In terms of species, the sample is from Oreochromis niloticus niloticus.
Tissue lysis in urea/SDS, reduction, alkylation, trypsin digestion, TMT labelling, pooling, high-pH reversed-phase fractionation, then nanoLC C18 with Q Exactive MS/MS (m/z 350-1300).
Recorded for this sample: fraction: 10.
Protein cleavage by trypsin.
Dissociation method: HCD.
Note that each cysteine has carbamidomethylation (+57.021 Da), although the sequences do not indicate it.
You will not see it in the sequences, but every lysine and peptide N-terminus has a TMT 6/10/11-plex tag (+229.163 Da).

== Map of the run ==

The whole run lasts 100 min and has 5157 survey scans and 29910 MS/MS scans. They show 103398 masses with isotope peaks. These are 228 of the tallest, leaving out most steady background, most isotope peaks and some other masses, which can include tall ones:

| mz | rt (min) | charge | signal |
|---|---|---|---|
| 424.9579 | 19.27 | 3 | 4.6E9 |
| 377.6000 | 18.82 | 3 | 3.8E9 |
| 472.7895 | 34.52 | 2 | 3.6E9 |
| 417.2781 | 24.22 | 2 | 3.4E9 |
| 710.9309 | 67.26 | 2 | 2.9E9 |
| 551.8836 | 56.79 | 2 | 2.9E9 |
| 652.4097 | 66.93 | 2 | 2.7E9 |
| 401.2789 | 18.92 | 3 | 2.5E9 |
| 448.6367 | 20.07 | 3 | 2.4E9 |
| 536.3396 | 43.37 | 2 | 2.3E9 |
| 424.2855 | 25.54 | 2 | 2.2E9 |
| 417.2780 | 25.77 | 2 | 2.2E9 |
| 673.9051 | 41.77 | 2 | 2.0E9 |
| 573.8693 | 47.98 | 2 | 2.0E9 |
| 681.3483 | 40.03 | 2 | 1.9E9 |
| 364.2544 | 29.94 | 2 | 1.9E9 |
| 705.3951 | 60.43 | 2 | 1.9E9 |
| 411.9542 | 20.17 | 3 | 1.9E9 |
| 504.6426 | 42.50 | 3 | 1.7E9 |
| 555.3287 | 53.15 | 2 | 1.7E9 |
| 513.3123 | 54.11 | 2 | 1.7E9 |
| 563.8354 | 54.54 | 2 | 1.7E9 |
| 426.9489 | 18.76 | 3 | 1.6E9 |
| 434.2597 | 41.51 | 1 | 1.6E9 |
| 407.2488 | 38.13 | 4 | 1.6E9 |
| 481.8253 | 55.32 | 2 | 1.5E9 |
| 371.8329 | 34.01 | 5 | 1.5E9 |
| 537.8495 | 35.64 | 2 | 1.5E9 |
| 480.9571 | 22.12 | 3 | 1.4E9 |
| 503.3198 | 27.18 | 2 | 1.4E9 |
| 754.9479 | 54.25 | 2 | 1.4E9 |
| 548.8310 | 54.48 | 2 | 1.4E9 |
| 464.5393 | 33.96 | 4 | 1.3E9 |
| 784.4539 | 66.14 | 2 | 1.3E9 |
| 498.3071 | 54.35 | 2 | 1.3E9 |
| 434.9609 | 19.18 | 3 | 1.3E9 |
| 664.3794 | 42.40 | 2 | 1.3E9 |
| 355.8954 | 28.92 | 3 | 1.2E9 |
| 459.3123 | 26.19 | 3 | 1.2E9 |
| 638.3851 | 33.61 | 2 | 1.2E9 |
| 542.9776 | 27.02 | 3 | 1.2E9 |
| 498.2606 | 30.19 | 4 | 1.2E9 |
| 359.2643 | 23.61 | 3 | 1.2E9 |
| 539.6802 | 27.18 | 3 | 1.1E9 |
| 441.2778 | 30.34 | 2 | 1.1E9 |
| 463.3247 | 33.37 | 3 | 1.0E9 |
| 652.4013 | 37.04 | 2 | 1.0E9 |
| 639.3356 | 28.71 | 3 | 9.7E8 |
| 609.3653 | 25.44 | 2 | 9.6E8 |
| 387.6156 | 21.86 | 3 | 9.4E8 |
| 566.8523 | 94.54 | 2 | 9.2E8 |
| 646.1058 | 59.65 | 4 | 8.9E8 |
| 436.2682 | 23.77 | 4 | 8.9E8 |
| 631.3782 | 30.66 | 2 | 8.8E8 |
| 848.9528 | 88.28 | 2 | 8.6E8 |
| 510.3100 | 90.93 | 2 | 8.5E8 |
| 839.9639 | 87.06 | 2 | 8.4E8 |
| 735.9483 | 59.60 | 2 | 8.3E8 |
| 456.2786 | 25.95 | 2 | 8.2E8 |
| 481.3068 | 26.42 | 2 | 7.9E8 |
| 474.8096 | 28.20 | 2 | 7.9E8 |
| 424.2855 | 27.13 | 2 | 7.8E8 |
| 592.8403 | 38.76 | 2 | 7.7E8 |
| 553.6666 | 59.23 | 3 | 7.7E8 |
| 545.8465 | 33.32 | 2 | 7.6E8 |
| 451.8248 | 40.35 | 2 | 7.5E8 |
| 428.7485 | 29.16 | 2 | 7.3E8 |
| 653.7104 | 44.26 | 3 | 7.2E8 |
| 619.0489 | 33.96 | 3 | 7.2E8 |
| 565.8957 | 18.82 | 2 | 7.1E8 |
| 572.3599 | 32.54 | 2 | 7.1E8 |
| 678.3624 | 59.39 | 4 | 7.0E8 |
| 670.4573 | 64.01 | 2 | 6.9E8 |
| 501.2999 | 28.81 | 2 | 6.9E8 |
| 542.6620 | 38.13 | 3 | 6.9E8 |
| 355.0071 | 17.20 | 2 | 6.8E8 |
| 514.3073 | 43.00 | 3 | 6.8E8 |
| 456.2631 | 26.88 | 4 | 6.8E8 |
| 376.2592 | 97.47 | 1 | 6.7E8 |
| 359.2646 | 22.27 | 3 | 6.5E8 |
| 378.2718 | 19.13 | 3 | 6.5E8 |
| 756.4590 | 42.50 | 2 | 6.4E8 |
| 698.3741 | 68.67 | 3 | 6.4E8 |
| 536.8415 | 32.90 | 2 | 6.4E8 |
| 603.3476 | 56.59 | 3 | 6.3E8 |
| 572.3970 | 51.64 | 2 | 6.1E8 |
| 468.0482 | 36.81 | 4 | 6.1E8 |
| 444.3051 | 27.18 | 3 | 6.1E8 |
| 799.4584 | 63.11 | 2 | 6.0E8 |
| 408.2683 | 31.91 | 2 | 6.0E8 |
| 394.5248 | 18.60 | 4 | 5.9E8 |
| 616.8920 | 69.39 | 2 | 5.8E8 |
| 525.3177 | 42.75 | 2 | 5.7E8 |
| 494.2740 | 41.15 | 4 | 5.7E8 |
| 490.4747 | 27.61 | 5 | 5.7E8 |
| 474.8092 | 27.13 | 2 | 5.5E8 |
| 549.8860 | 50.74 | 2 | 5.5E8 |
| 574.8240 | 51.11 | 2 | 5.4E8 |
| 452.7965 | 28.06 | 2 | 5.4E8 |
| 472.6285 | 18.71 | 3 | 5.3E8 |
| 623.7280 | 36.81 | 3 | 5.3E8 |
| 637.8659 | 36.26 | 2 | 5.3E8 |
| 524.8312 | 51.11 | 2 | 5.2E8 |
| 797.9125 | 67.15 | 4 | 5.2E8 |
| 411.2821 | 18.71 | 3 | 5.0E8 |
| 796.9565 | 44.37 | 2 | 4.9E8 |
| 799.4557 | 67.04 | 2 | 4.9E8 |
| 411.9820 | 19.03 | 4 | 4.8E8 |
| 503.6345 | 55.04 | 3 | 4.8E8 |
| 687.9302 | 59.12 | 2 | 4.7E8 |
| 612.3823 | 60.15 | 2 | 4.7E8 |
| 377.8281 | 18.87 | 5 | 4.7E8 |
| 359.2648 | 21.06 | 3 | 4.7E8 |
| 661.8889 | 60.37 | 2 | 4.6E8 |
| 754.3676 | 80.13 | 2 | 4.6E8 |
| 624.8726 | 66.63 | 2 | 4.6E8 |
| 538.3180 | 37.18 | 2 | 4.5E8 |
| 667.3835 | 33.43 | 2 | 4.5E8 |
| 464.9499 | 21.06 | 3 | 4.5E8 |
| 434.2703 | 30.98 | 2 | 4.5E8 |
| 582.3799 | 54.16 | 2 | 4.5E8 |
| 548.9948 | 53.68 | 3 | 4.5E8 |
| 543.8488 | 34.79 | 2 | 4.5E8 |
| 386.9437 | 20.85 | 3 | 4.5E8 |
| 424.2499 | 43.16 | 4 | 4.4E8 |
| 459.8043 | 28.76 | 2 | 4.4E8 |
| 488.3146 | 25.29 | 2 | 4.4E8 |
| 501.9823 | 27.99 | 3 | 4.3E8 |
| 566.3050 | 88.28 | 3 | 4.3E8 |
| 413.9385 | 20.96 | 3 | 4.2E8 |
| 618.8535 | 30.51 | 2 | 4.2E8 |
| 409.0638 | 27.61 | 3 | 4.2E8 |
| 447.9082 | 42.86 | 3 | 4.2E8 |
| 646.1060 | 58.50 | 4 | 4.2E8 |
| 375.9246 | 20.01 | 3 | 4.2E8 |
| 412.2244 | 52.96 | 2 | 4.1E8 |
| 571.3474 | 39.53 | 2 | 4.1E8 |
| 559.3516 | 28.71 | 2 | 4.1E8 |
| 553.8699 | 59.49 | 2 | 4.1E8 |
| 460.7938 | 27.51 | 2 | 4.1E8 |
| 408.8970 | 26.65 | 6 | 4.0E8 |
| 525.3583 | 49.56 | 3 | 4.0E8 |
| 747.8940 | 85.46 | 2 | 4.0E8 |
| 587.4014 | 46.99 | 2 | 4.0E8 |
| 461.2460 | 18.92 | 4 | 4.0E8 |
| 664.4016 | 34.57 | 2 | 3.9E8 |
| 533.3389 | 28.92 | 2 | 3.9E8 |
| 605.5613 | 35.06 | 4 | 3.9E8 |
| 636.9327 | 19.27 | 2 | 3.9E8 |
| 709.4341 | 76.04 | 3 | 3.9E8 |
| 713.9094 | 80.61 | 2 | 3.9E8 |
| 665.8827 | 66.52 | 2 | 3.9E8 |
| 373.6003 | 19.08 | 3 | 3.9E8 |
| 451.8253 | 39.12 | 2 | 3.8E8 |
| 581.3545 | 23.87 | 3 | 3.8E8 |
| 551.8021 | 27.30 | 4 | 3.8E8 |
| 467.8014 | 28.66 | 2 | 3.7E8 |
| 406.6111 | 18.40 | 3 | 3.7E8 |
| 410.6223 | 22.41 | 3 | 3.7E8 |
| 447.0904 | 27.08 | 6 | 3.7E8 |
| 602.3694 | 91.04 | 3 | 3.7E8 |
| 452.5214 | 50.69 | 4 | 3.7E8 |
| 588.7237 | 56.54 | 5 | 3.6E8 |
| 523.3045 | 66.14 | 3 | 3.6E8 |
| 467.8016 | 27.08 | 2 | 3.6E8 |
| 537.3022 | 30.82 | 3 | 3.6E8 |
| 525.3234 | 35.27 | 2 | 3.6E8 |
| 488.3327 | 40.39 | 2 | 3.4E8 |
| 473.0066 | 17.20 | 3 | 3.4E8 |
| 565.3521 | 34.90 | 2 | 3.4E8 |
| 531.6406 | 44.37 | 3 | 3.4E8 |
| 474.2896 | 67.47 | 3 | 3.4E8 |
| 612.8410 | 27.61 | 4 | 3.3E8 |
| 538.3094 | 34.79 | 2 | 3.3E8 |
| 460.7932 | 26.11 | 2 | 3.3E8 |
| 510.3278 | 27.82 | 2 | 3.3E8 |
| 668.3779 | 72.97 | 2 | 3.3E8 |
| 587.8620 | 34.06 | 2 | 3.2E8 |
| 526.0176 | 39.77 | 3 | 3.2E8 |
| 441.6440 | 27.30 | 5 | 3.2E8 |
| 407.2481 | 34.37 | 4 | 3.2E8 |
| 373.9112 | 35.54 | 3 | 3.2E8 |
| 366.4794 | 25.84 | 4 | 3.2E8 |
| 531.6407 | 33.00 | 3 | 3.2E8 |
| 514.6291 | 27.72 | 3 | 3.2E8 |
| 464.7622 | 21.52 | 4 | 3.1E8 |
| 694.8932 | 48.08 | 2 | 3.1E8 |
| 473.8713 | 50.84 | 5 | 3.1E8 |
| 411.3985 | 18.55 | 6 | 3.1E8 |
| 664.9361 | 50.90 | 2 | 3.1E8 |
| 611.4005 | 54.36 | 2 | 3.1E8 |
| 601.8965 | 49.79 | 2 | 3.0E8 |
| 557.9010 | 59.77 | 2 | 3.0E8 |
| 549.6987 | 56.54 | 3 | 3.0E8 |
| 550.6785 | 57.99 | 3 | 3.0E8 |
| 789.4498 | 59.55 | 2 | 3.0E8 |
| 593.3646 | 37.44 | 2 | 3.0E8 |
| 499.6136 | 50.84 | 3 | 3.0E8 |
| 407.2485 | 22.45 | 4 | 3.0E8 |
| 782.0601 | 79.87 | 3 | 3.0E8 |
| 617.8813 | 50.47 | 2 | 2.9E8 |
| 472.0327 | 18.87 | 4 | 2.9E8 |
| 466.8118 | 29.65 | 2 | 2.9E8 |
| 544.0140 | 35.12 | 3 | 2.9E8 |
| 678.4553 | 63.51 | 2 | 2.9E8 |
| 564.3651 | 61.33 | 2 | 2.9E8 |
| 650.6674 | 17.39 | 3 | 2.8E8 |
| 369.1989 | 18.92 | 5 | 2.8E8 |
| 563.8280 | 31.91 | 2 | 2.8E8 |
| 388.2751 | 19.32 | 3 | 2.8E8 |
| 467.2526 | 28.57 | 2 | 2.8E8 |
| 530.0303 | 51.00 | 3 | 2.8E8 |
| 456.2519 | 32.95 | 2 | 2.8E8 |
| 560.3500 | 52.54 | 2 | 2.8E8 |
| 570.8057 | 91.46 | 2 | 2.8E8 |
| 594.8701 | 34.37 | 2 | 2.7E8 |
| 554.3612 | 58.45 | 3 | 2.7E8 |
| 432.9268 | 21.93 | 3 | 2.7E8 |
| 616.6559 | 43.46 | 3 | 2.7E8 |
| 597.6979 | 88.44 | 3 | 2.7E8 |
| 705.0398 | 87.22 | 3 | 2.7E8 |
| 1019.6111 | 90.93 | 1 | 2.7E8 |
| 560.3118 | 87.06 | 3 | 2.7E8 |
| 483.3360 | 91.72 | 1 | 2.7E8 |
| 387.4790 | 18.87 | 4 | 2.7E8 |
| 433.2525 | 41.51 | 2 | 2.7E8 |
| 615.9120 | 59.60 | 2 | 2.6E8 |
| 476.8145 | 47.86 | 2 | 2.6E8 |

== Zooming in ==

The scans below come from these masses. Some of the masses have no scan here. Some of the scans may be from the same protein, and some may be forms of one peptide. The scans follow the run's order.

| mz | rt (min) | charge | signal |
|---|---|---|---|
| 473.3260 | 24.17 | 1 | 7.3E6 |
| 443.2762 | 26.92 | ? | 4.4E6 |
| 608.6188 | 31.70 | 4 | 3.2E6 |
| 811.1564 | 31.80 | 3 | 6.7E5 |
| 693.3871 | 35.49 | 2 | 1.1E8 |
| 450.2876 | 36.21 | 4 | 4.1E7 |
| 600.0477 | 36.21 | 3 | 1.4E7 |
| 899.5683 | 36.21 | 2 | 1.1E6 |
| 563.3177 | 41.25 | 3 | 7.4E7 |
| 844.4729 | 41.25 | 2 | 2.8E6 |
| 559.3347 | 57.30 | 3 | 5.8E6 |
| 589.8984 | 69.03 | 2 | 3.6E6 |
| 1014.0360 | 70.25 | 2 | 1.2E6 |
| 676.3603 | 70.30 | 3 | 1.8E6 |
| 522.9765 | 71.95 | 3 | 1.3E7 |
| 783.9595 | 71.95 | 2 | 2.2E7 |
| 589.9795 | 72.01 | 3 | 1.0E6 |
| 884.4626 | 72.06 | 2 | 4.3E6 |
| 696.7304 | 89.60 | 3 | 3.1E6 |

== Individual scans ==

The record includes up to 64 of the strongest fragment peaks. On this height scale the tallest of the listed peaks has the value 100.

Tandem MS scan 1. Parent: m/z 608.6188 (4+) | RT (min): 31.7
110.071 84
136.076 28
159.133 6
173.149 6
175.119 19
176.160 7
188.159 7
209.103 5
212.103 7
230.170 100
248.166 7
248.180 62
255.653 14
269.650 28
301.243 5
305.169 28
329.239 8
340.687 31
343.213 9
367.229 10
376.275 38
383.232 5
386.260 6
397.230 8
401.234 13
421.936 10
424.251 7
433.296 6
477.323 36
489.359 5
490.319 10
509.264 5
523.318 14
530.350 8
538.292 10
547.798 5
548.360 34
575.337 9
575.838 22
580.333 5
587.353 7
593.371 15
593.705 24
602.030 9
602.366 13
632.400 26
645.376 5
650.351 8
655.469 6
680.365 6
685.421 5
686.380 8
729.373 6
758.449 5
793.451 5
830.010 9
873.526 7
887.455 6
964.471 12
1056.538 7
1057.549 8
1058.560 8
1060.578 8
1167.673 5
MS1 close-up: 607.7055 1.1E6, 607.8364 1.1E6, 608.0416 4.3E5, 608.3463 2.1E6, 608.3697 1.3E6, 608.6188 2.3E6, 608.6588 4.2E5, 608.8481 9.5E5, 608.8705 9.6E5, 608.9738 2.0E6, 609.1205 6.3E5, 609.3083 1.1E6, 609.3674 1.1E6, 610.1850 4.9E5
Suggested sequence: GNHAAILKPLANSHATK selected as M+1
How sure: 0.99
From: Myoglobin (mb, A0A669BDX9)
Interpreted peaks: 376.28 (y1) | 477.32 (y2) | 548.36 (y3) | 685.42 (y4) | 343.21 (y4(2+)) | 1167.67 (y9) | 401.23 (b2) | 538.29 (b3) | 269.65 (b3(2+)) | 305.17 (b4(2+)) | 680.37 (b5) | 340.69 (b5(2+)) | 793.45 (b6) | 397.23 (b6(2+)) | 632.40 (b8(2+)) | 421.94 (b8(3+)) | 830.01 (b12(2+)) | 873.53 (b13(2+)) | 530.35 (y3-18) | 575.34 (y9-18(2+)) | 209.10 (internal HA) | 655.47 (internal AILK) | 110.07 (imm H) | 230.17 (cleaved tag) | 575.84 (y9-18(2+) isotope)

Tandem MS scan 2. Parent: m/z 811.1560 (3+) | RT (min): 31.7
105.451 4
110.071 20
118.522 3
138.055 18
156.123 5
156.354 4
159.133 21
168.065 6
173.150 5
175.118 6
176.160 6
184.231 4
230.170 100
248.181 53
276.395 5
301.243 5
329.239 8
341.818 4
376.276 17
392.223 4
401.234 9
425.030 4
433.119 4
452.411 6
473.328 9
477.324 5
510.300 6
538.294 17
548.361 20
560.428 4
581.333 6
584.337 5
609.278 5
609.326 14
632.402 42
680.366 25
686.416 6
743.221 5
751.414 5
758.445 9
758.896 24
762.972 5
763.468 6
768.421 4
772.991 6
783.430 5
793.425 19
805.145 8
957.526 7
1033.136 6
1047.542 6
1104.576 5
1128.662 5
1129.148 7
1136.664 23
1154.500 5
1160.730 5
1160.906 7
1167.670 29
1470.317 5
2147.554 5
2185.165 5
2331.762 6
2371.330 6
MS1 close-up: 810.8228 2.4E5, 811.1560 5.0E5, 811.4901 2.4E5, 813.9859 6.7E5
Suggested sequence: GNHAAILKPLANSHATK selected as M+1
How sure: 0.99
From: Myoglobin (mb, A0A669BDX9)
Interpreted peaks: 376.28 (y1) | 477.32 (y2) | 548.36 (y3) | 957.53 (y7) | 1167.67 (y9) | 584.34 (y9(2+)) | 762.97 (y10(2+)) | 401.23 (b2) | 538.29 (b3) | 609.33 (b4) | 680.37 (b5) | 632.40 (b8(2+)) | 772.99 (b11(2+)) | 510.30 (a3) | 581.33 (a4) | 805.15 (precursor-17(3+)) | 110.07 (imm H) | 230.17 (cleaved tag) | 763.47 (y10(2+) isotope)

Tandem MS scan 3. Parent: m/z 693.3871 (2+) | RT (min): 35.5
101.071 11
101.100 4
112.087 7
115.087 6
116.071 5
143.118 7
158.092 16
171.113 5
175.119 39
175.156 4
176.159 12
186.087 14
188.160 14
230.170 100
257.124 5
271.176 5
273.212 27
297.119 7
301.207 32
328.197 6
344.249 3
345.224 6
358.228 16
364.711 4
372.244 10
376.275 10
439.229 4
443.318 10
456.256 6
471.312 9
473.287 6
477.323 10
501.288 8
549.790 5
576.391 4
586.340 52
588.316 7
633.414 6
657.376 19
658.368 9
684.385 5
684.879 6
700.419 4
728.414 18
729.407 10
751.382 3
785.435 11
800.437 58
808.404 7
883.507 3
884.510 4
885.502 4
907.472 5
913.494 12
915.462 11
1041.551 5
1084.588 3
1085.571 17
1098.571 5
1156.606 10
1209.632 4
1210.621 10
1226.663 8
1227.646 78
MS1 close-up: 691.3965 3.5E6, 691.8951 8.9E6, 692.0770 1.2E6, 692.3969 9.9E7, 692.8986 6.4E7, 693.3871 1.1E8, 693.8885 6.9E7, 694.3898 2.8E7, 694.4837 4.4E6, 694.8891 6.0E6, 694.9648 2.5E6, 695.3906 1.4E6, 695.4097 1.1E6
Suggested sequence: AGLDAAGQQGLR
How sure: 0.99
From: a variant or close relative of Myoglobin (mb, A0A669BDX9)
Interpreted peaks: 175.12 (y1) | 345.22 (y3) | 473.29 (y4) | 658.37 (y6) | 800.44 (y8) | 915.46 (y9) | 1085.57 (y11) | 301.21 (b1) | 358.23 (b2) | 471.31 (b3) | 586.34 (b4) | 657.38 (b5) | 728.41 (b6) | 785.44 (b7) | 913.49 (b8) | 1041.55 (b9) | 1098.57 (b10) | 158.09 (y1-17) | 271.18 (y2-17) | 328.20 (y3-17) | 456.26 (y4-17) | 273.21 (a1) | 443.32 (a3) | 700.42 (a6) | 885.50 (a8) | 684.39 (precursor-18(2+)) | 684.88 (precursor-17(2+)) | 143.12 (internal GL-28) | 171.11 (internal GL) | 186.09 (internal GQ) | 257.12 (internal QQ) | 101.07 (imm Q) | 112.09 (imm R-17) | 230.17 (cleaved tag)
Likely interfering peptide: AAESYGVTK, charge 2, m/z 692.40; its peaks: 372.24 (b2) | 376.28 (y1) | 477.32 (y2) | 501.29 (b3) | 576.39 (y3) | 588.32 (b4) | 633.41 (y4) | 751.38 (b5) | 808.40 (b6) | 883.51 (y6) | 907.47 (b7)

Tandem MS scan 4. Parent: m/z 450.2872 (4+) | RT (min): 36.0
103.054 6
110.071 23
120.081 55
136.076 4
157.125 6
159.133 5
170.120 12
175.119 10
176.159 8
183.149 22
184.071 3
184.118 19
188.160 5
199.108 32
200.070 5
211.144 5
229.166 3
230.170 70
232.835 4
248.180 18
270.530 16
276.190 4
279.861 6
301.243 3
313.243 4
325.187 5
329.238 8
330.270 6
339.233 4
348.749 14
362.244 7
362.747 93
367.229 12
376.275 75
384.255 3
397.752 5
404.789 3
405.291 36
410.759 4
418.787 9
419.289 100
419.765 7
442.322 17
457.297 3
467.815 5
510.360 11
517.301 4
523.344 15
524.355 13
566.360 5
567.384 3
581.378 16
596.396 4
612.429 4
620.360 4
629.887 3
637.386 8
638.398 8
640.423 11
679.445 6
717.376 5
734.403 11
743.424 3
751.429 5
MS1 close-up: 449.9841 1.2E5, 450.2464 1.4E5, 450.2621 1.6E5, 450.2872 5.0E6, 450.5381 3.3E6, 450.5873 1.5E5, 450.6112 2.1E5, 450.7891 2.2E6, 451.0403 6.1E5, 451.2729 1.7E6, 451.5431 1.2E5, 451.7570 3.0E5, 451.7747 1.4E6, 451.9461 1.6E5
Suggested sequence: HKIPINNFK
How sure: 0.99
From: Myoglobin (mb, A0A669BDX9)
Interpreted peaks: 376.28 (y1) | 523.34 (y2) | 637.39 (y3) | 751.43 (y4) | 367.23 (b1) | 184.12 (b1(2+)) | 362.75 (b2(2+)) | 419.29 (b3(2+)) | 279.86 (b3(3+)) | 467.82 (b4(2+)) | 524.36 (b5(2+)) | 581.38 (b6(2+)) | 638.40 (b7(2+)) | 620.36 (y3-17) | 734.40 (y4-17) | 629.89 (b7-17(2+)) | 339.23 (a1) | 183.15 (internal IP-28) | 211.14 (internal IP) | 325.19 (internal PIN) | 110.07 (imm H) | 120.08 (imm F) | 230.17 (cleaved tag)

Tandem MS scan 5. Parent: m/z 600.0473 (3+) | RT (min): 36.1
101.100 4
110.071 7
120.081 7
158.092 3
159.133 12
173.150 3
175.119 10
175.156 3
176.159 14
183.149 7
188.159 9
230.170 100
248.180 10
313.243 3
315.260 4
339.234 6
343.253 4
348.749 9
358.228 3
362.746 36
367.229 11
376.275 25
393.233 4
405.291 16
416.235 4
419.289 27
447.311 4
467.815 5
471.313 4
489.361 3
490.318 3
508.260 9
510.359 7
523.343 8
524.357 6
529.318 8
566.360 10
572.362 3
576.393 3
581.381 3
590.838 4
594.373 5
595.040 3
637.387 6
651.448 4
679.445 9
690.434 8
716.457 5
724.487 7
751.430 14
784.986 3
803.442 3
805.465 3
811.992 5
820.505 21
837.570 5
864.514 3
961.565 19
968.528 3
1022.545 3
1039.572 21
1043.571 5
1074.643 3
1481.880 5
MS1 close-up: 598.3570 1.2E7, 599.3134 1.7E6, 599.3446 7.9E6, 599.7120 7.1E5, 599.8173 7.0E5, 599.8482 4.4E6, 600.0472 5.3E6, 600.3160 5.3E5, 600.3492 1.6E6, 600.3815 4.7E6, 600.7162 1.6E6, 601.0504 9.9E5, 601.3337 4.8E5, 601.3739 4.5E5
Same neutral mass as scan 4, at another charge and at about the same time. Recurring here: scan 4's b3(2+), b4(2+), b5(2+), b6(2+), y1, y2, y3 and y4.
Suggested sequence: HKIPINNFK
How sure: 0.99
From: Myoglobin (mb, A0A669BDX9)
Interpreted peaks: 376.28 (y1) | 523.34 (y2) | 637.39 (y3) | 751.43 (y4) | 864.51 (y5) | 961.57 (y6) | 1074.64 (y7) | 716.46 (y8(2+)) | 367.23 (b1) | 724.49 (b2) | 362.75 (b2(2+)) | 837.57 (b3) | 419.29 (b3(2+)) | 467.82 (b4(2+)) | 524.36 (b5(2+)) | 581.38 (b6(2+)) | 529.32 (y7-17(2+)) | 339.23 (a1) | 594.37 (precursor-17(3+)) | 110.07 (imm H) | 120.08 (imm F) | 230.17 (cleaved tag)

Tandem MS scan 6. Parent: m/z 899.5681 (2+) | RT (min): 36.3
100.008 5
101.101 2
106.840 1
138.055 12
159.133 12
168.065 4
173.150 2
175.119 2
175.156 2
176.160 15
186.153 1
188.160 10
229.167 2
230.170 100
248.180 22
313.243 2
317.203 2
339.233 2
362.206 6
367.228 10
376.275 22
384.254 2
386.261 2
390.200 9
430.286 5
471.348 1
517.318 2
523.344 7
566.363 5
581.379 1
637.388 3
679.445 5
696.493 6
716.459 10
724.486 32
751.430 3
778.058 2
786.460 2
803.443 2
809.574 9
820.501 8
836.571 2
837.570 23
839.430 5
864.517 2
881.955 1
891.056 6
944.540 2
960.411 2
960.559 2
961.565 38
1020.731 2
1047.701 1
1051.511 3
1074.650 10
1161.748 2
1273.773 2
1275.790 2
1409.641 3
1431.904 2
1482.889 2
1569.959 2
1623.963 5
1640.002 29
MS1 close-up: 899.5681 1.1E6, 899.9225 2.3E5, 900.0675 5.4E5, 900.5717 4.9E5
The same neutral mass as scan 5, at another charge and at about the same time. Shared peaks include that scan's y1, y2, y3, y4, y5, y6, y7 and y8(2+).
Suggested sequence: HKIPINNFK
How sure: 0.99
From: Myoglobin (mb, A0A669BDX9)
Interpreted peaks: 376.28 (y1) | 523.34 (y2) | 637.39 (y3) | 751.43 (y4) | 864.52 (y5) | 961.57 (y6) | 1074.65 (y7) | 1431.90 (y8) | 716.46 (y8(2+)) | 367.23 (b1) | 724.49 (b2) | 837.57 (b3) | 1047.70 (b5) | 1161.75 (b6) | 581.38 (b6(2+)) | 1275.79 (b7) | 944.54 (y6-17) | 339.23 (a1) | 696.49 (a2) | 809.57 (a3) | 891.06 (precursor-17(2+)) | 230.17 (cleaved tag)

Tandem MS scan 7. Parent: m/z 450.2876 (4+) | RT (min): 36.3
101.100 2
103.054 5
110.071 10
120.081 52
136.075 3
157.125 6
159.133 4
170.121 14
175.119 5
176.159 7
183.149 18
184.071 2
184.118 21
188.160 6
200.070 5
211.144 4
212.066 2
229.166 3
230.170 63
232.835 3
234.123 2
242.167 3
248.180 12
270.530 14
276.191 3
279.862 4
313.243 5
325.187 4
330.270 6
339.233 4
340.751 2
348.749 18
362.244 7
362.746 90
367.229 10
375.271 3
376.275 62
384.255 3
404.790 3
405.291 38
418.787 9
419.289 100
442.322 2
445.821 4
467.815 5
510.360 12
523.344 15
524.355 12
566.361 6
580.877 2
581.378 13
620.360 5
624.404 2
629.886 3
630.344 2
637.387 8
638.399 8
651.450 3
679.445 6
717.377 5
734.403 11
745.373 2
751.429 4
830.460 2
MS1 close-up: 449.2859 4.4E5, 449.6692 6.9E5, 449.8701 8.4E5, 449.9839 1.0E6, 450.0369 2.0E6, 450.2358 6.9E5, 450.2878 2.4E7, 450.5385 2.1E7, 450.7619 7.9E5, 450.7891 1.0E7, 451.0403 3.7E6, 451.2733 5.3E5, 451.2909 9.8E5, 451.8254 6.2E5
Same neutral mass as scan 6, in a different charge state and at about the same time. Shared peaks include scan 6's b1, b6(2+), y1, y2, y3 and y4.
Suggested sequence: HKIPINNFK
How sure: 0.99
From: Myoglobin (mb, A0A669BDX9)
Interpreted peaks: 376.28 (y1) | 523.34 (y2) | 637.39 (y3) | 751.43 (y4) | 367.23 (b1) | 184.12 (b1(2+)) | 362.75 (b2(2+)) | 242.17 (b2(3+)) | 419.29 (b3(2+)) | 279.86 (b3(3+)) | 467.82 (b4(2+)) | 524.36 (b5(2+)) | 581.38 (b6(2+)) | 638.40 (b7(2+)) | 620.36 (y3-17) | 734.40 (y4-17) | 629.89 (b7-17(2+)) | 339.23 (a1) | 183.15 (internal IP-28) | 211.14 (internal IP) | 325.19 (internal PIN) | 110.07 (imm H) | 120.08 (imm F) | 230.17 (cleaved tag)

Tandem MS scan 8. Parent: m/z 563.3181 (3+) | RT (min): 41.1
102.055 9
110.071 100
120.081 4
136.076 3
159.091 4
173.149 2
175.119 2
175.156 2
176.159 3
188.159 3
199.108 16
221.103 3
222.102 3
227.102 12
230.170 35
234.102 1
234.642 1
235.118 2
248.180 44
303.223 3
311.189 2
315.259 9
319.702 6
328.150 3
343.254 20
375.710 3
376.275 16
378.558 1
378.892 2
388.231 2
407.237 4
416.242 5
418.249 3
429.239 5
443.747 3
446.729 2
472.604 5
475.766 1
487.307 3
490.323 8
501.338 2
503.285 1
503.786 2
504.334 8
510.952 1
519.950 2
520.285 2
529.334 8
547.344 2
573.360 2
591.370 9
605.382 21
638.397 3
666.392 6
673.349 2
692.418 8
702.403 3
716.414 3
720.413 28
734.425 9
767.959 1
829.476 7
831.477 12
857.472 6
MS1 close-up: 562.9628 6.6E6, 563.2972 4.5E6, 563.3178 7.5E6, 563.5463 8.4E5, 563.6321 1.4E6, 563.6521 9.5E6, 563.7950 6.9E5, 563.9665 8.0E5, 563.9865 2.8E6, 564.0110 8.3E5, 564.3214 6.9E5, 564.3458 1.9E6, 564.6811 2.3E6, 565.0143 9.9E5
Suggested sequence: LFTEHPETQK
How sure: 0.99
From: Myoglobin (mb, A0A669BDX9)
Interpreted peaks: 376.28 (y1) | 504.33 (y2) | 605.38 (y3) | 734.43 (y4) | 831.48 (y5) | 416.24 (y5(2+)) | 673.35 (y9(2+)) | 343.25 (b1) | 490.32 (b2) | 591.37 (b3) | 720.41 (b4) | 857.47 (b5) | 429.24 (b5(2+)) | 487.31 (y2-17) | 716.41 (y4-18) | 407.24 (y5-18(2+)) | 475.77 (y6-18(2+)) | 573.36 (b3-18) | 702.40 (b4-18) | 315.26 (a1) | 692.42 (a4) | 829.48 (a5) | 199.11 (internal PE-28) | 227.10 (internal PE) | 235.12 (internal HP) | 328.15 (internal PET) | 102.06 (imm E) | 110.07 (imm H) | 120.08 (imm F) | 230.17 (cleaved tag)

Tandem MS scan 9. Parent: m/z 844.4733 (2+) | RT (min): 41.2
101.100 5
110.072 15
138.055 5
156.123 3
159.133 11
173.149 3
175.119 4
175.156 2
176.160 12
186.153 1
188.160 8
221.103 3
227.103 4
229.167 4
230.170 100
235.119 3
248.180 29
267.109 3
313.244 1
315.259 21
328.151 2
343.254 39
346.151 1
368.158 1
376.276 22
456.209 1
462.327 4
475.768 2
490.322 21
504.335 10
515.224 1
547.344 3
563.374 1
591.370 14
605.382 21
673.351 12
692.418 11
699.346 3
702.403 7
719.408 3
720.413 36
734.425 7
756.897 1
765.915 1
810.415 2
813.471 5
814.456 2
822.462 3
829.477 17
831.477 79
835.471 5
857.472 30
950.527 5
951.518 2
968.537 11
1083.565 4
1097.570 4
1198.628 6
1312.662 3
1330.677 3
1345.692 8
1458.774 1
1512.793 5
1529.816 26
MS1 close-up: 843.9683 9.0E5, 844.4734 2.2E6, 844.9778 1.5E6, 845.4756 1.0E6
Same neutral mass as scan 8, at another charge and at about the same time. Recurring here: that scan's b4, b5, y1, y2, y3, y4, y5 and y9(2+).
Suggested sequence: LFTEHPETQK
How sure: 0.99
From: Myoglobin (mb, A0A669BDX9)
Interpreted peaks: 376.28 (y1) | 504.34 (y2) | 605.38 (y3) | 734.43 (y4) | 831.48 (y5) | 968.54 (y6) | 1097.57 (y7) | 1198.63 (y8) | 1345.69 (y9) | 673.35 (y9(2+)) | 343.25 (b1) | 490.32 (b2) | 591.37 (b3) | 720.41 (b4) | 857.47 (b5) | 1083.57 (b7) | 1312.66 (b9) | 813.47 (y5-18) | 814.46 (y5-17) | 950.53 (y6-18) | 951.52 (y6-17) | 475.77 (y6-18(2+)) | 702.40 (b4-18) | 315.26 (a1) | 462.33 (a2) | 563.37 (a3) | 692.42 (a4) | 829.48 (a5) | 835.47 (precursor-18(2+)) | 227.10 (internal PE) | 235.12 (internal HP) | 267.11 (internal EH) | 328.15 (internal PET) | 368.16 (internal TEH) | 456.21 (internal PETQ) | 515.22 (internal FTEH) | 110.07 (imm H) | 230.17 (cleaved tag)

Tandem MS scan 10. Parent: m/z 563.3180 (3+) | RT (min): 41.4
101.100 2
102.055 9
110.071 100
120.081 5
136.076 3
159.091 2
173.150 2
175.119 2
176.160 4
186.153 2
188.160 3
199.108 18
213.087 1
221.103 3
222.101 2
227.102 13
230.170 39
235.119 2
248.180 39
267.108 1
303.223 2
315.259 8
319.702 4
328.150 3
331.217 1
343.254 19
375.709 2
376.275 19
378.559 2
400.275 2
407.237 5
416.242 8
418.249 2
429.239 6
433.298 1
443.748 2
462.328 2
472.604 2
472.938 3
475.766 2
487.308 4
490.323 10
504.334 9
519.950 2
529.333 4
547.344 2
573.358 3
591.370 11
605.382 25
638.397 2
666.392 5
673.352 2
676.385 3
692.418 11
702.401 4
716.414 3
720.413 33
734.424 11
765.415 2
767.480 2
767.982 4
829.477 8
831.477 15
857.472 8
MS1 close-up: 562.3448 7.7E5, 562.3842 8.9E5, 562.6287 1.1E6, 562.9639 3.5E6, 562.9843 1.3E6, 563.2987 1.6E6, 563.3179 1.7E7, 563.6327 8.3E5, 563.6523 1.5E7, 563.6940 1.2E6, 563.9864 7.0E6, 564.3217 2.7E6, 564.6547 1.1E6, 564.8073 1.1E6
The same neutral mass as scan 9, in a different charge state and at about the same time. Shared peaks include scan 9's b4, b5, y1, y2, y3, y4, y5 and y9(2+).
Suggested sequence: LFTEHPETQK
How sure: 0.99
From: Myoglobin (mb, A0A669BDX9)
Interpreted peaks: 376.28 (y1) | 504.33 (y2) | 605.38 (y3) | 734.42 (y4) | 831.48 (y5) | 416.24 (y5(2+)) | 673.35 (y9(2+)) | 343.25 (b1) | 490.32 (b2) | 591.37 (b3) | 720.41 (b4) | 857.47 (b5) | 429.24 (b5(2+)) | 487.31 (y2-17) | 716.41 (y4-18) | 407.24 (y5-18(2+)) | 475.77 (y6-18(2+)) | 573.36 (b3-18) | 702.40 (b4-18) | 315.26 (a1) | 462.33 (a2) | 692.42 (a4) | 829.48 (a5) | 199.11 (internal PE-28) | 227.10 (internal PE) | 235.12 (internal HP) | 267.11 (internal EH) | 328.15 (internal PET) | 102.06 (imm E) | 110.07 (imm H) | 120.08 (imm F) | 230.17 (cleaved tag)

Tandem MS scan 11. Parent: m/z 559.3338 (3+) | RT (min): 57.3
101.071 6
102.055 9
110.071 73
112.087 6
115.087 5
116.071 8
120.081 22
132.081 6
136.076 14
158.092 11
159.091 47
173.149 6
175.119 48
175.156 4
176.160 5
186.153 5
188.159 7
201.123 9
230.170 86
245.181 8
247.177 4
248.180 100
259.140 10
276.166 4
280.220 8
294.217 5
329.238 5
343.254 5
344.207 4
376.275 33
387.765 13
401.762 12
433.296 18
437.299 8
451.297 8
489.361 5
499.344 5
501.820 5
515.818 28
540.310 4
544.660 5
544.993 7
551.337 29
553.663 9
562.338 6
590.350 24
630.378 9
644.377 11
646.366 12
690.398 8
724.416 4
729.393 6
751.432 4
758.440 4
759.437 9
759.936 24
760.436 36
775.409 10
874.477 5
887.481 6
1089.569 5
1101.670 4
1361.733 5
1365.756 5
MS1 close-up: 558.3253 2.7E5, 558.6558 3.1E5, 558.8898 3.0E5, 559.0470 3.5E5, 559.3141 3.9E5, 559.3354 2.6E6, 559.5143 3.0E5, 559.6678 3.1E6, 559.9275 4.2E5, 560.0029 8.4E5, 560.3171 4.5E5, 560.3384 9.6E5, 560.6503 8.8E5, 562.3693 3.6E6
Suggested sequence: KNTVEAWLTR
How sure: 0.99
From: Signal transducer and activator of transcription (stat5a, A0A669BVC8)
Interpreted peaks: 175.12 (y1) | 276.17 (y2) | 646.37 (y5) | 775.41 (y6) | 874.48 (y7) | 1089.57 (y9) | 294.22 (b1(2+)) | 401.76 (b3(2+)) | 451.30 (b4(2+)) | 515.82 (b5(2+)) | 1101.67 (b6) | 551.34 (b6(2+)) | 644.38 (b7(2+)) | 158.09 (y1-17) | 259.14 (y2-17) | 553.66 (precursor-17(3+)) | 102.06 (imm E) | 112.09 (imm R-17) | 159.09 (imm W) | 230.17 (cleaved tag)

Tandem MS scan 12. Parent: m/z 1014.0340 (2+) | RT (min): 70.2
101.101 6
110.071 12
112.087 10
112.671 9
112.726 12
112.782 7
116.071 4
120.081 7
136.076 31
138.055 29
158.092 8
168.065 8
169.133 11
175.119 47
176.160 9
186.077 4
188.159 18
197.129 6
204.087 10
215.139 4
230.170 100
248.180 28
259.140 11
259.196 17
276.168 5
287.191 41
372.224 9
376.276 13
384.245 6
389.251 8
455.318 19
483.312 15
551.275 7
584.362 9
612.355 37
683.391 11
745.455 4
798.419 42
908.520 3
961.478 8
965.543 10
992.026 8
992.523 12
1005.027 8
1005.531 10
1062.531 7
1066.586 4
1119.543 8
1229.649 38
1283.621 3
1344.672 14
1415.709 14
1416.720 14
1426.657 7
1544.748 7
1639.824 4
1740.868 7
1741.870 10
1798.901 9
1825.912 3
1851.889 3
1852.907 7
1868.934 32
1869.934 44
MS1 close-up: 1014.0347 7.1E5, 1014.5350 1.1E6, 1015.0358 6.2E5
Suggested sequence: GPVEADYTGYGSLVLTR
How sure: 0.99
From: Myoglobin (mb, A0A669BDX9)
Interpreted peaks: 175.12 (y1) | 276.17 (y2) | 389.25 (y3) | 745.46 (y7) | 908.52 (y8) | 965.54 (y9) | 1066.59 (y10) | 1229.65 (y11) | 1344.67 (y12) | 1415.71 (y13) | 1544.75 (y14) | 1740.87 (y16) | 287.19 (b1) | 384.25 (b2) | 483.31 (b3) | 612.36 (b4) | 683.39 (b5) | 798.42 (b6) | 961.48 (b7) | 1062.53 (b8) | 1119.54 (b9) | 1426.66 (b12) | 158.09 (y1-17) | 259.14 (y2-17) | 372.22 (y3-17) | 259.20 (a1) | 455.32 (a3) | 584.36 (a4) | 1005.03 (precursor-18(2+)) | 1005.53 (precursor-17(2+)) | 169.13 (internal PV-28) | 197.13 (internal PV) | 215.14 (internal LT) | 112.09 (imm R-17) | 136.08 (imm Y) | 230.17 (cleaved tag) | 1416.72 (y13 isotope) | 1741.87 (y16 isotope)

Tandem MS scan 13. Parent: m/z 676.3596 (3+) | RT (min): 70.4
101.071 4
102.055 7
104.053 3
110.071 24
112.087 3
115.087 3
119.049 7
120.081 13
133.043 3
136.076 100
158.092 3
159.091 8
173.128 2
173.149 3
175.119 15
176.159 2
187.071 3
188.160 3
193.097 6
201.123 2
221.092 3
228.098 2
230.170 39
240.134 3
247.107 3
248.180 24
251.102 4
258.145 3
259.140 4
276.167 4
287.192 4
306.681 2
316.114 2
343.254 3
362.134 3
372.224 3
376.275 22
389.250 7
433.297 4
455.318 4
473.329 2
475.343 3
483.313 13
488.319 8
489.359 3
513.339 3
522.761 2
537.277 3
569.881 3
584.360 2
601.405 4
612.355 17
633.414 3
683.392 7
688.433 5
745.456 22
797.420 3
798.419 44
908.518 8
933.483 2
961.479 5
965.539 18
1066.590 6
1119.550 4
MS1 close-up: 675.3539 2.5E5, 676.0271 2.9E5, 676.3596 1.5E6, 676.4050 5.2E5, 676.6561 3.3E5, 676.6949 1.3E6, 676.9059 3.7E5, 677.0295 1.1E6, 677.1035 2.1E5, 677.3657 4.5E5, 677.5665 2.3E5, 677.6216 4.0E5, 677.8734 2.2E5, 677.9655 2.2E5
Same neutral mass as scan 12, in a different charge state and at about the same time. Recurring here: that scan's b9, y1, y2, y3, y7, y8, y9 and y10.
Suggested sequence: GPVEADYTGYGSLVLTR
How sure: 0.99
From: Myoglobin (mb, A0A669BDX9)
Interpreted peaks: 175.12 (y1) | 276.17 (y2) | 389.25 (y3) | 488.32 (y4) | 601.41 (y5) | 688.43 (y6) | 745.46 (y7) | 908.52 (y8) | 965.54 (y9) | 1066.59 (y10) | 287.19 (b1) | 483.31 (b3) | 612.36 (b4) | 683.39 (b5) | 798.42 (b6) | 961.48 (b7) | 1119.55 (b9) | 158.09 (y1-17) | 259.14 (y2-17) | 372.22 (y3-17) | 455.32 (a3) | 584.36 (a4) | 933.48 (a7) | 173.13 (internal SL-28) | 187.07 (internal AD) | 193.10 (internal GY-28) | 201.12 (internal SL) | 221.09 (internal GY) | 240.13 (internal GSL-18) | 258.15 (internal GSL) | 316.11 (internal EAD) | 102.06 (imm E) | 112.09 (imm R-17) | 136.08 (imm Y) | 230.17 (cleaved tag)

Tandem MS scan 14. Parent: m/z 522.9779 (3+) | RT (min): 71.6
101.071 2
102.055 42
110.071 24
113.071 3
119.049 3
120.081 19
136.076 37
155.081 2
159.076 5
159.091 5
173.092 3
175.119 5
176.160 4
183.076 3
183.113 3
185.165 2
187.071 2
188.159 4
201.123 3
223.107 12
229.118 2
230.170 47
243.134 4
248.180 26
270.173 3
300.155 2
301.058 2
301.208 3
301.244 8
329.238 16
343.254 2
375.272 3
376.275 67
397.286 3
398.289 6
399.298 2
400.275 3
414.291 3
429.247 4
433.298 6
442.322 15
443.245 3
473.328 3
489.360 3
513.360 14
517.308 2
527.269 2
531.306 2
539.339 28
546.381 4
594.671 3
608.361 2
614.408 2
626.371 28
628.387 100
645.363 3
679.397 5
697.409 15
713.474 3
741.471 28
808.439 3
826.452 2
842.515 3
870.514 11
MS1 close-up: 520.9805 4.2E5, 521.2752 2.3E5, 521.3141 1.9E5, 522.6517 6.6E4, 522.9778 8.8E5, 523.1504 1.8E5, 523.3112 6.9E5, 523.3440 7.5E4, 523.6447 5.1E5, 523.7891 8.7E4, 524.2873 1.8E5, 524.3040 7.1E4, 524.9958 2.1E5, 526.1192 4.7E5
Suggested sequence: VIADLEASYK
How sure: 0.99
From: Myoglobin (mb, A0A669BDX9)
Interpreted peaks: 376.28 (y1) | 539.34 (y2) | 270.17 (y2(2+)) | 626.37 (y3) | 697.41 (y4) | 826.45 (y5) | 329.24 (b1) | 442.32 (b2) | 513.36 (b3) | 628.39 (b4) | 741.47 (b5) | 870.51 (b6) | 608.36 (y3-18) | 679.40 (y4-18) | 808.44 (y5-18) | 301.24 (a1) | 713.47 (a5) | 842.52 (a6) | 159.08 (internal AS) | 187.07 (internal AD) | 201.12 (internal DL-28) | 229.12 (internal DL) | 243.13 (internal LE) | 300.16 (internal IAD) | 102.06 (imm E) | 136.08 (imm Y) | 230.17 (cleaved tag)

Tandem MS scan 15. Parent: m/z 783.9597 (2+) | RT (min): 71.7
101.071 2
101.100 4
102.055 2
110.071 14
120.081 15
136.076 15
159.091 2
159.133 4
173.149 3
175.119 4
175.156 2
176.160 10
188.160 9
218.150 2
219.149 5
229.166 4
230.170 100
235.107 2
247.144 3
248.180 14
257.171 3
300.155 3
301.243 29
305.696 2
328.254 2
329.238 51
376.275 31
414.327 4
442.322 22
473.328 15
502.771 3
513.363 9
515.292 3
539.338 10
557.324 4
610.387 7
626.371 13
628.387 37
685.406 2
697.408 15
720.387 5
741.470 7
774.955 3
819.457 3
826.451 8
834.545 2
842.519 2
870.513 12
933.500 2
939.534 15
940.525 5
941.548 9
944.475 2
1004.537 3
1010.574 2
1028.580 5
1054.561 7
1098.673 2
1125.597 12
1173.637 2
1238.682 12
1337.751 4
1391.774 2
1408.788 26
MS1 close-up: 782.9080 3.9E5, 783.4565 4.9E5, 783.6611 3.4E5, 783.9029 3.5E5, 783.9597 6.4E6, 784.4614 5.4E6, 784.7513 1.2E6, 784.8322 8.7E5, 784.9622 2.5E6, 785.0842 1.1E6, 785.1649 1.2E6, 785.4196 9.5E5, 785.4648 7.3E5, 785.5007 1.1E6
The same neutral mass as scan 14, in a different charge state and at about the same time. Recurring here: scan 14's b4, b5, b6, y1, y2, y3, y4 and y5.
Suggested sequence: VIADLEASYK
How sure: 0.99
From: Myoglobin (mb, A0A669BDX9)
Interpreted peaks: 376.28 (y1) | 539.34 (y2) | 626.37 (y3) | 697.41 (y4) | 826.45 (y5) | 939.53 (y6) | 1054.56 (y7) | 1125.60 (y8) | 1238.68 (y9) | 329.24 (b1) | 442.32 (b2) | 513.36 (b3) | 628.39 (b4) | 741.47 (b5) | 870.51 (b6) | 941.55 (b7) | 1028.58 (b8) | 1010.57 (b8-18) | 1173.64 (b9-18) | 301.24 (a1) | 414.33 (a2) | 842.52 (a6) | 774.96 (precursor-18(2+)) | 300.16 (internal IAD) | 102.06 (imm E) | 136.08 (imm Y) | 230.17 (cleaved tag)
Likely interfering peptide: NVNYVNAYAEFVEPHK, charge 3, m/z 784.75; its peaks: 557.32 (b3) | 610.39 (y3) | 720.39 (b4) | 819.46 (b5) | 933.50 (b6) | 1004.54 (b7)

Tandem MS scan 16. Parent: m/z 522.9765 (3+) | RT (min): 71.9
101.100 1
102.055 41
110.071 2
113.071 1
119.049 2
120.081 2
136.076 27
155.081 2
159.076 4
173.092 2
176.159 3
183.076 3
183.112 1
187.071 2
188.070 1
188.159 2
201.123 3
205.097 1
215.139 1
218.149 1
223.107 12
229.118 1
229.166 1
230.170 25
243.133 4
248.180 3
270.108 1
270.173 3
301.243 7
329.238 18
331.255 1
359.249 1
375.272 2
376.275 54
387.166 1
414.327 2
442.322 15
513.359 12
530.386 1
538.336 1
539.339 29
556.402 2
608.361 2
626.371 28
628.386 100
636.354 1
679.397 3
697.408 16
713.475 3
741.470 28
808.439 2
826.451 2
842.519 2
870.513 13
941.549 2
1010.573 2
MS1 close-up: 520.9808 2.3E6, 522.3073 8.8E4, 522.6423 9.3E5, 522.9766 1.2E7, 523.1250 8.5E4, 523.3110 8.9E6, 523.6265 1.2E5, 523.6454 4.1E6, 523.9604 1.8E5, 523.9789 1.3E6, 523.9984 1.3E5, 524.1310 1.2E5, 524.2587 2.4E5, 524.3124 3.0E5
Same neutral mass as scan 15, in a different charge state and at about the same time. Shared peaks include that scan's b5, b6, b7, y1, y2, y3, y4 and y5.
Suggested sequence: VIADLEASYK
How sure: 0.99
From: Myoglobin (mb, A0A669BDX9)
Interpreted peaks: 376.28 (y1) | 539.34 (y2) | 270.17 (y2(2+)) | 626.37 (y3) | 697.41 (y4) | 826.45 (y5) | 329.24 (b1) | 442.32 (b2) | 513.36 (b3) | 628.39 (b4) | 741.47 (b5) | 870.51 (b6) | 941.55 (b7) | 359.25 (y1-17) | 608.36 (y3-18) | 679.40 (y4-18) | 808.44 (y5-18) | 1010.57 (b8-18) | 301.24 (a1) | 414.33 (a2) | 713.48 (a5) | 842.52 (a6) | 159.08 (internal AS) | 187.07 (internal AD) | 201.12 (internal DL-28) | 215.14 (internal LE-28) | 229.12 (internal DL) | 243.13 (internal LE) | 102.06 (imm E) | 136.08 (imm Y) | 230.17 (cleaved tag)

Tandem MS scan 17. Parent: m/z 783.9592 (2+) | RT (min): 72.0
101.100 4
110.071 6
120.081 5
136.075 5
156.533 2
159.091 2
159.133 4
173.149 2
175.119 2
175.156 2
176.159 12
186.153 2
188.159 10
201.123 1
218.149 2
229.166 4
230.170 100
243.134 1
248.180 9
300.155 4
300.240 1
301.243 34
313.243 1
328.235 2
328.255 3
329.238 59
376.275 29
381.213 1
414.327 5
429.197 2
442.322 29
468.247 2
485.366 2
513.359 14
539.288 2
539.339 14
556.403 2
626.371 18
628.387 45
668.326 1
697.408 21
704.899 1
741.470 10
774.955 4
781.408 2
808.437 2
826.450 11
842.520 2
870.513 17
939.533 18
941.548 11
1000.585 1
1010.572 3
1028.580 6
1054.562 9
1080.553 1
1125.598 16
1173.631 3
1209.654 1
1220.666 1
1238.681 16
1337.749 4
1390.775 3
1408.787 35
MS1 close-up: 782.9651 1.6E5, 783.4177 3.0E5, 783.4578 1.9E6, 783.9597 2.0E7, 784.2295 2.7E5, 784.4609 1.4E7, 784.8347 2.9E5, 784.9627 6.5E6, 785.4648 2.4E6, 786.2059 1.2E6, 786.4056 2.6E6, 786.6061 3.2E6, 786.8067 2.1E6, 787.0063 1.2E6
Same precursor as scan 15 and at about the same time. Recurring here: that scan's y2, y3, y4, y5, y6, y7, y8 and y9.
Suggested sequence: VIADLEASYK
How sure: 0.99
From: Myoglobin (mb, A0A669BDX9)
Interpreted peaks: 376.28 (y1) | 539.34 (y2) | 626.37 (y3) | 697.41 (y4) | 826.45 (y5) | 939.53 (y6) | 1054.56 (y7) | 1125.60 (y8) | 1238.68 (y9) | 329.24 (b1) | 442.32 (b2) | 513.36 (b3) | 628.39 (b4) | 741.47 (b5) | 870.51 (b6) | 941.55 (b7) | 1028.58 (b8) | 808.44 (y5-18) | 1220.67 (y9-18) | 1010.57 (b8-18) | 1173.63 (b9-18) | 301.24 (a1) | 414.33 (a2) | 485.37 (a3) | 842.52 (a6) | 1000.59 (a8) | 774.96 (precursor-18(2+)) | 243.13 (internal LE) | 300.16 (internal IAD) | 429.20 (internal ADLE) | 136.08 (imm Y) | 230.17 (cleaved tag)

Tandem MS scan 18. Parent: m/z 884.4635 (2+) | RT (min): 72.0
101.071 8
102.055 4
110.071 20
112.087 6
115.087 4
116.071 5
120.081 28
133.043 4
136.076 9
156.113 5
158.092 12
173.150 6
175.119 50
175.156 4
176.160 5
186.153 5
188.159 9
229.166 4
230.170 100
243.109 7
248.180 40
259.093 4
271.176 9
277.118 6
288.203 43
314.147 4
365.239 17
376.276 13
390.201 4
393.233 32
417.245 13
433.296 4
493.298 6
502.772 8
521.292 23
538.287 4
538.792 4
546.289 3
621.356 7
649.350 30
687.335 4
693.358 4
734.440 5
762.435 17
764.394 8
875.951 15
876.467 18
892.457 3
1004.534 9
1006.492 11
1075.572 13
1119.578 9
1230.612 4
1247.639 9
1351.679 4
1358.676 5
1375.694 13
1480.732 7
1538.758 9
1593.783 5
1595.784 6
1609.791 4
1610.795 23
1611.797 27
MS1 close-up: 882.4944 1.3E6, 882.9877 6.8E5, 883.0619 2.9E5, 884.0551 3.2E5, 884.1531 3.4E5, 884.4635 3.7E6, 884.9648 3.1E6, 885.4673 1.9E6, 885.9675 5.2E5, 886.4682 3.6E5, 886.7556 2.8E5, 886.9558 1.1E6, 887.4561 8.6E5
Suggested sequence: YQQINQAFEELR
How sure: 0.99
From: Signal transducer and activator of transcription (stat5a, A0A669BVC8)
Interpreted peaks: 175.12 (y1) | 288.20 (y2) | 417.25 (y3) | 546.29 (y4) | 693.36 (y5) | 764.39 (y6) | 892.46 (y7) | 1006.49 (y8) | 1119.58 (y9) | 1247.64 (y10) | 1375.69 (y11) | 393.23 (b1) | 521.29 (b2) | 649.35 (b3) | 762.44 (b4) | 1004.53 (b6) | 1075.57 (b7) | 1351.68 (b9) | 1480.73 (b10) | 158.09 (y1-17) | 271.18 (y2-17) | 1230.61 (y10-17) | 1358.68 (y11-17) | 365.24 (a1) | 493.30 (a2) | 621.36 (a3) | 734.44 (a4) | 875.95 (precursor-17(2+)) | 243.11 (internal NQ) | 259.09 (internal EE) | 277.12 (internal FE) | 314.15 (internal NQA) | 101.07 (imm Q) | 102.06 (imm E) | 112.09 (imm R-17) | 120.08 (imm F) | 136.08 (imm Y) | 230.17 (cleaved tag)

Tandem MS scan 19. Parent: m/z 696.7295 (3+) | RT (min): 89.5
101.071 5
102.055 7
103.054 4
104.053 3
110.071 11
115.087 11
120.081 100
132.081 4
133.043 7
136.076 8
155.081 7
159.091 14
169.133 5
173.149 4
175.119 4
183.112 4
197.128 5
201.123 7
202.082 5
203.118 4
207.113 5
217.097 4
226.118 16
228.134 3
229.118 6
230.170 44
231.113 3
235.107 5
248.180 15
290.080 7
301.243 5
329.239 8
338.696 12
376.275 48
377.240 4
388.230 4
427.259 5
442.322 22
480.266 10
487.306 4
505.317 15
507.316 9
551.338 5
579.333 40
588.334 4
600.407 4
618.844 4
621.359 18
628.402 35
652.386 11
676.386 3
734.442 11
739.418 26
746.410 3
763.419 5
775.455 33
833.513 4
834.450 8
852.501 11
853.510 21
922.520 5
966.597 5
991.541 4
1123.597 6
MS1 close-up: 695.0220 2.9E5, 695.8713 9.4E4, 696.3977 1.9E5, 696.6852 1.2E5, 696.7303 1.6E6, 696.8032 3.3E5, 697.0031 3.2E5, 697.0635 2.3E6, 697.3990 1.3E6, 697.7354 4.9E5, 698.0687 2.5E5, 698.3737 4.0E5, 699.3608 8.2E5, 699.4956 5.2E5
Suggested sequence: VLWPQLCEVINMK
How sure: 0.99
From: Signal transducer and activator of transcription (stat5a, A0A669BVC8)
Interpreted peaks: 376.28 (y1) | 507.32 (y2) | 621.36 (y3) | 734.44 (y4) | 833.51 (y5) | 329.24 (b1) | 442.32 (b2) | 628.40 (b3) | 853.51 (b5) | 966.60 (b6) | 301.24 (a1) | 600.41 (a3) | 101.07 (imm Q) | 102.06 (imm E) | 104.05 (imm M) | 133.04 (imm C(cam)) | 159.09 (imm W) | 230.17 (cleaved tag)
Likely interfering peptide: SYVPVFSNLLSFEK, charge 3, m/z 696.73; its peaks: 480.27 (b2) | 505.32 (y2) | 579.33 (b3) | 652.39 (y3) | 676.39 (b4) | 739.42 (y4) | 775.46 (b5) | 852.50 (y5) | 922.52 (b6) | 1123.60 (b8)

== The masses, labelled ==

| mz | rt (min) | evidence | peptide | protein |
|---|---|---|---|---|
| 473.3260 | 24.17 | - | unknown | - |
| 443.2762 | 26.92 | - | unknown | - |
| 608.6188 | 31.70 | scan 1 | GNHAAILKPLANSHATK selected as M+1 | Myoglobin (A0A669BDX9) |
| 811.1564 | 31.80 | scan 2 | GNHAAILKPLANSHATK selected as M+1 | Myoglobin (A0A669BDX9) |
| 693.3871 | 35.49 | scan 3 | AGLDAAGQQGLR | a variant or close relative of Myoglobin (A0A669BDX9) |
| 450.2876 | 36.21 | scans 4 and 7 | HKIPINNFK | Myoglobin (A0A669BDX9) |
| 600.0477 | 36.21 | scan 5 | HKIPINNFK | Myoglobin (A0A669BDX9) |
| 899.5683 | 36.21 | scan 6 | HKIPINNFK | Myoglobin (A0A669BDX9) |
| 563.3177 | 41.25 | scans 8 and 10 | LFTEHPETQK | Myoglobin (A0A669BDX9) |
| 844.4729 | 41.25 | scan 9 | LFTEHPETQK | Myoglobin (A0A669BDX9) |
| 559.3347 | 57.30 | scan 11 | KNTVEAWLTR | stat5a |
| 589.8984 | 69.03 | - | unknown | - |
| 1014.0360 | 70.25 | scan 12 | GPVEADYTGYGSLVLTR | Myoglobin (A0A669BDX9) |
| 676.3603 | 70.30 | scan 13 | GPVEADYTGYGSLVLTR | Myoglobin (A0A669BDX9) |
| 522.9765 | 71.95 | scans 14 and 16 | VIADLEASYK | Myoglobin (A0A669BDX9) |
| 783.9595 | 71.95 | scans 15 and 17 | VIADLEASYK | Myoglobin (A0A669BDX9) |
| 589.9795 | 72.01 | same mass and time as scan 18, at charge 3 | YQQINQAFEELR | stat5a |
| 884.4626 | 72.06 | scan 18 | YQQINQAFEELR | stat5a |
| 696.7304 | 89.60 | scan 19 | VLWPQLCEVINMK | stat5a |

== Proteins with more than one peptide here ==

- Scans 1, 2, 3, 4, 5, 6, 7, 8, 9, 10, 12, 13, 14, 15, 16 and 17: 6 peptides of Myoglobin (mb, A0A669BDX9) or of its close relatives.
- Scans 11, 18 and 19: 3 peptides of Signal transducer and activator of transcription (stat5a, A0A669BVC8). These scans cover residues 158-169, 225-234 and 519-531 of its 803 residues.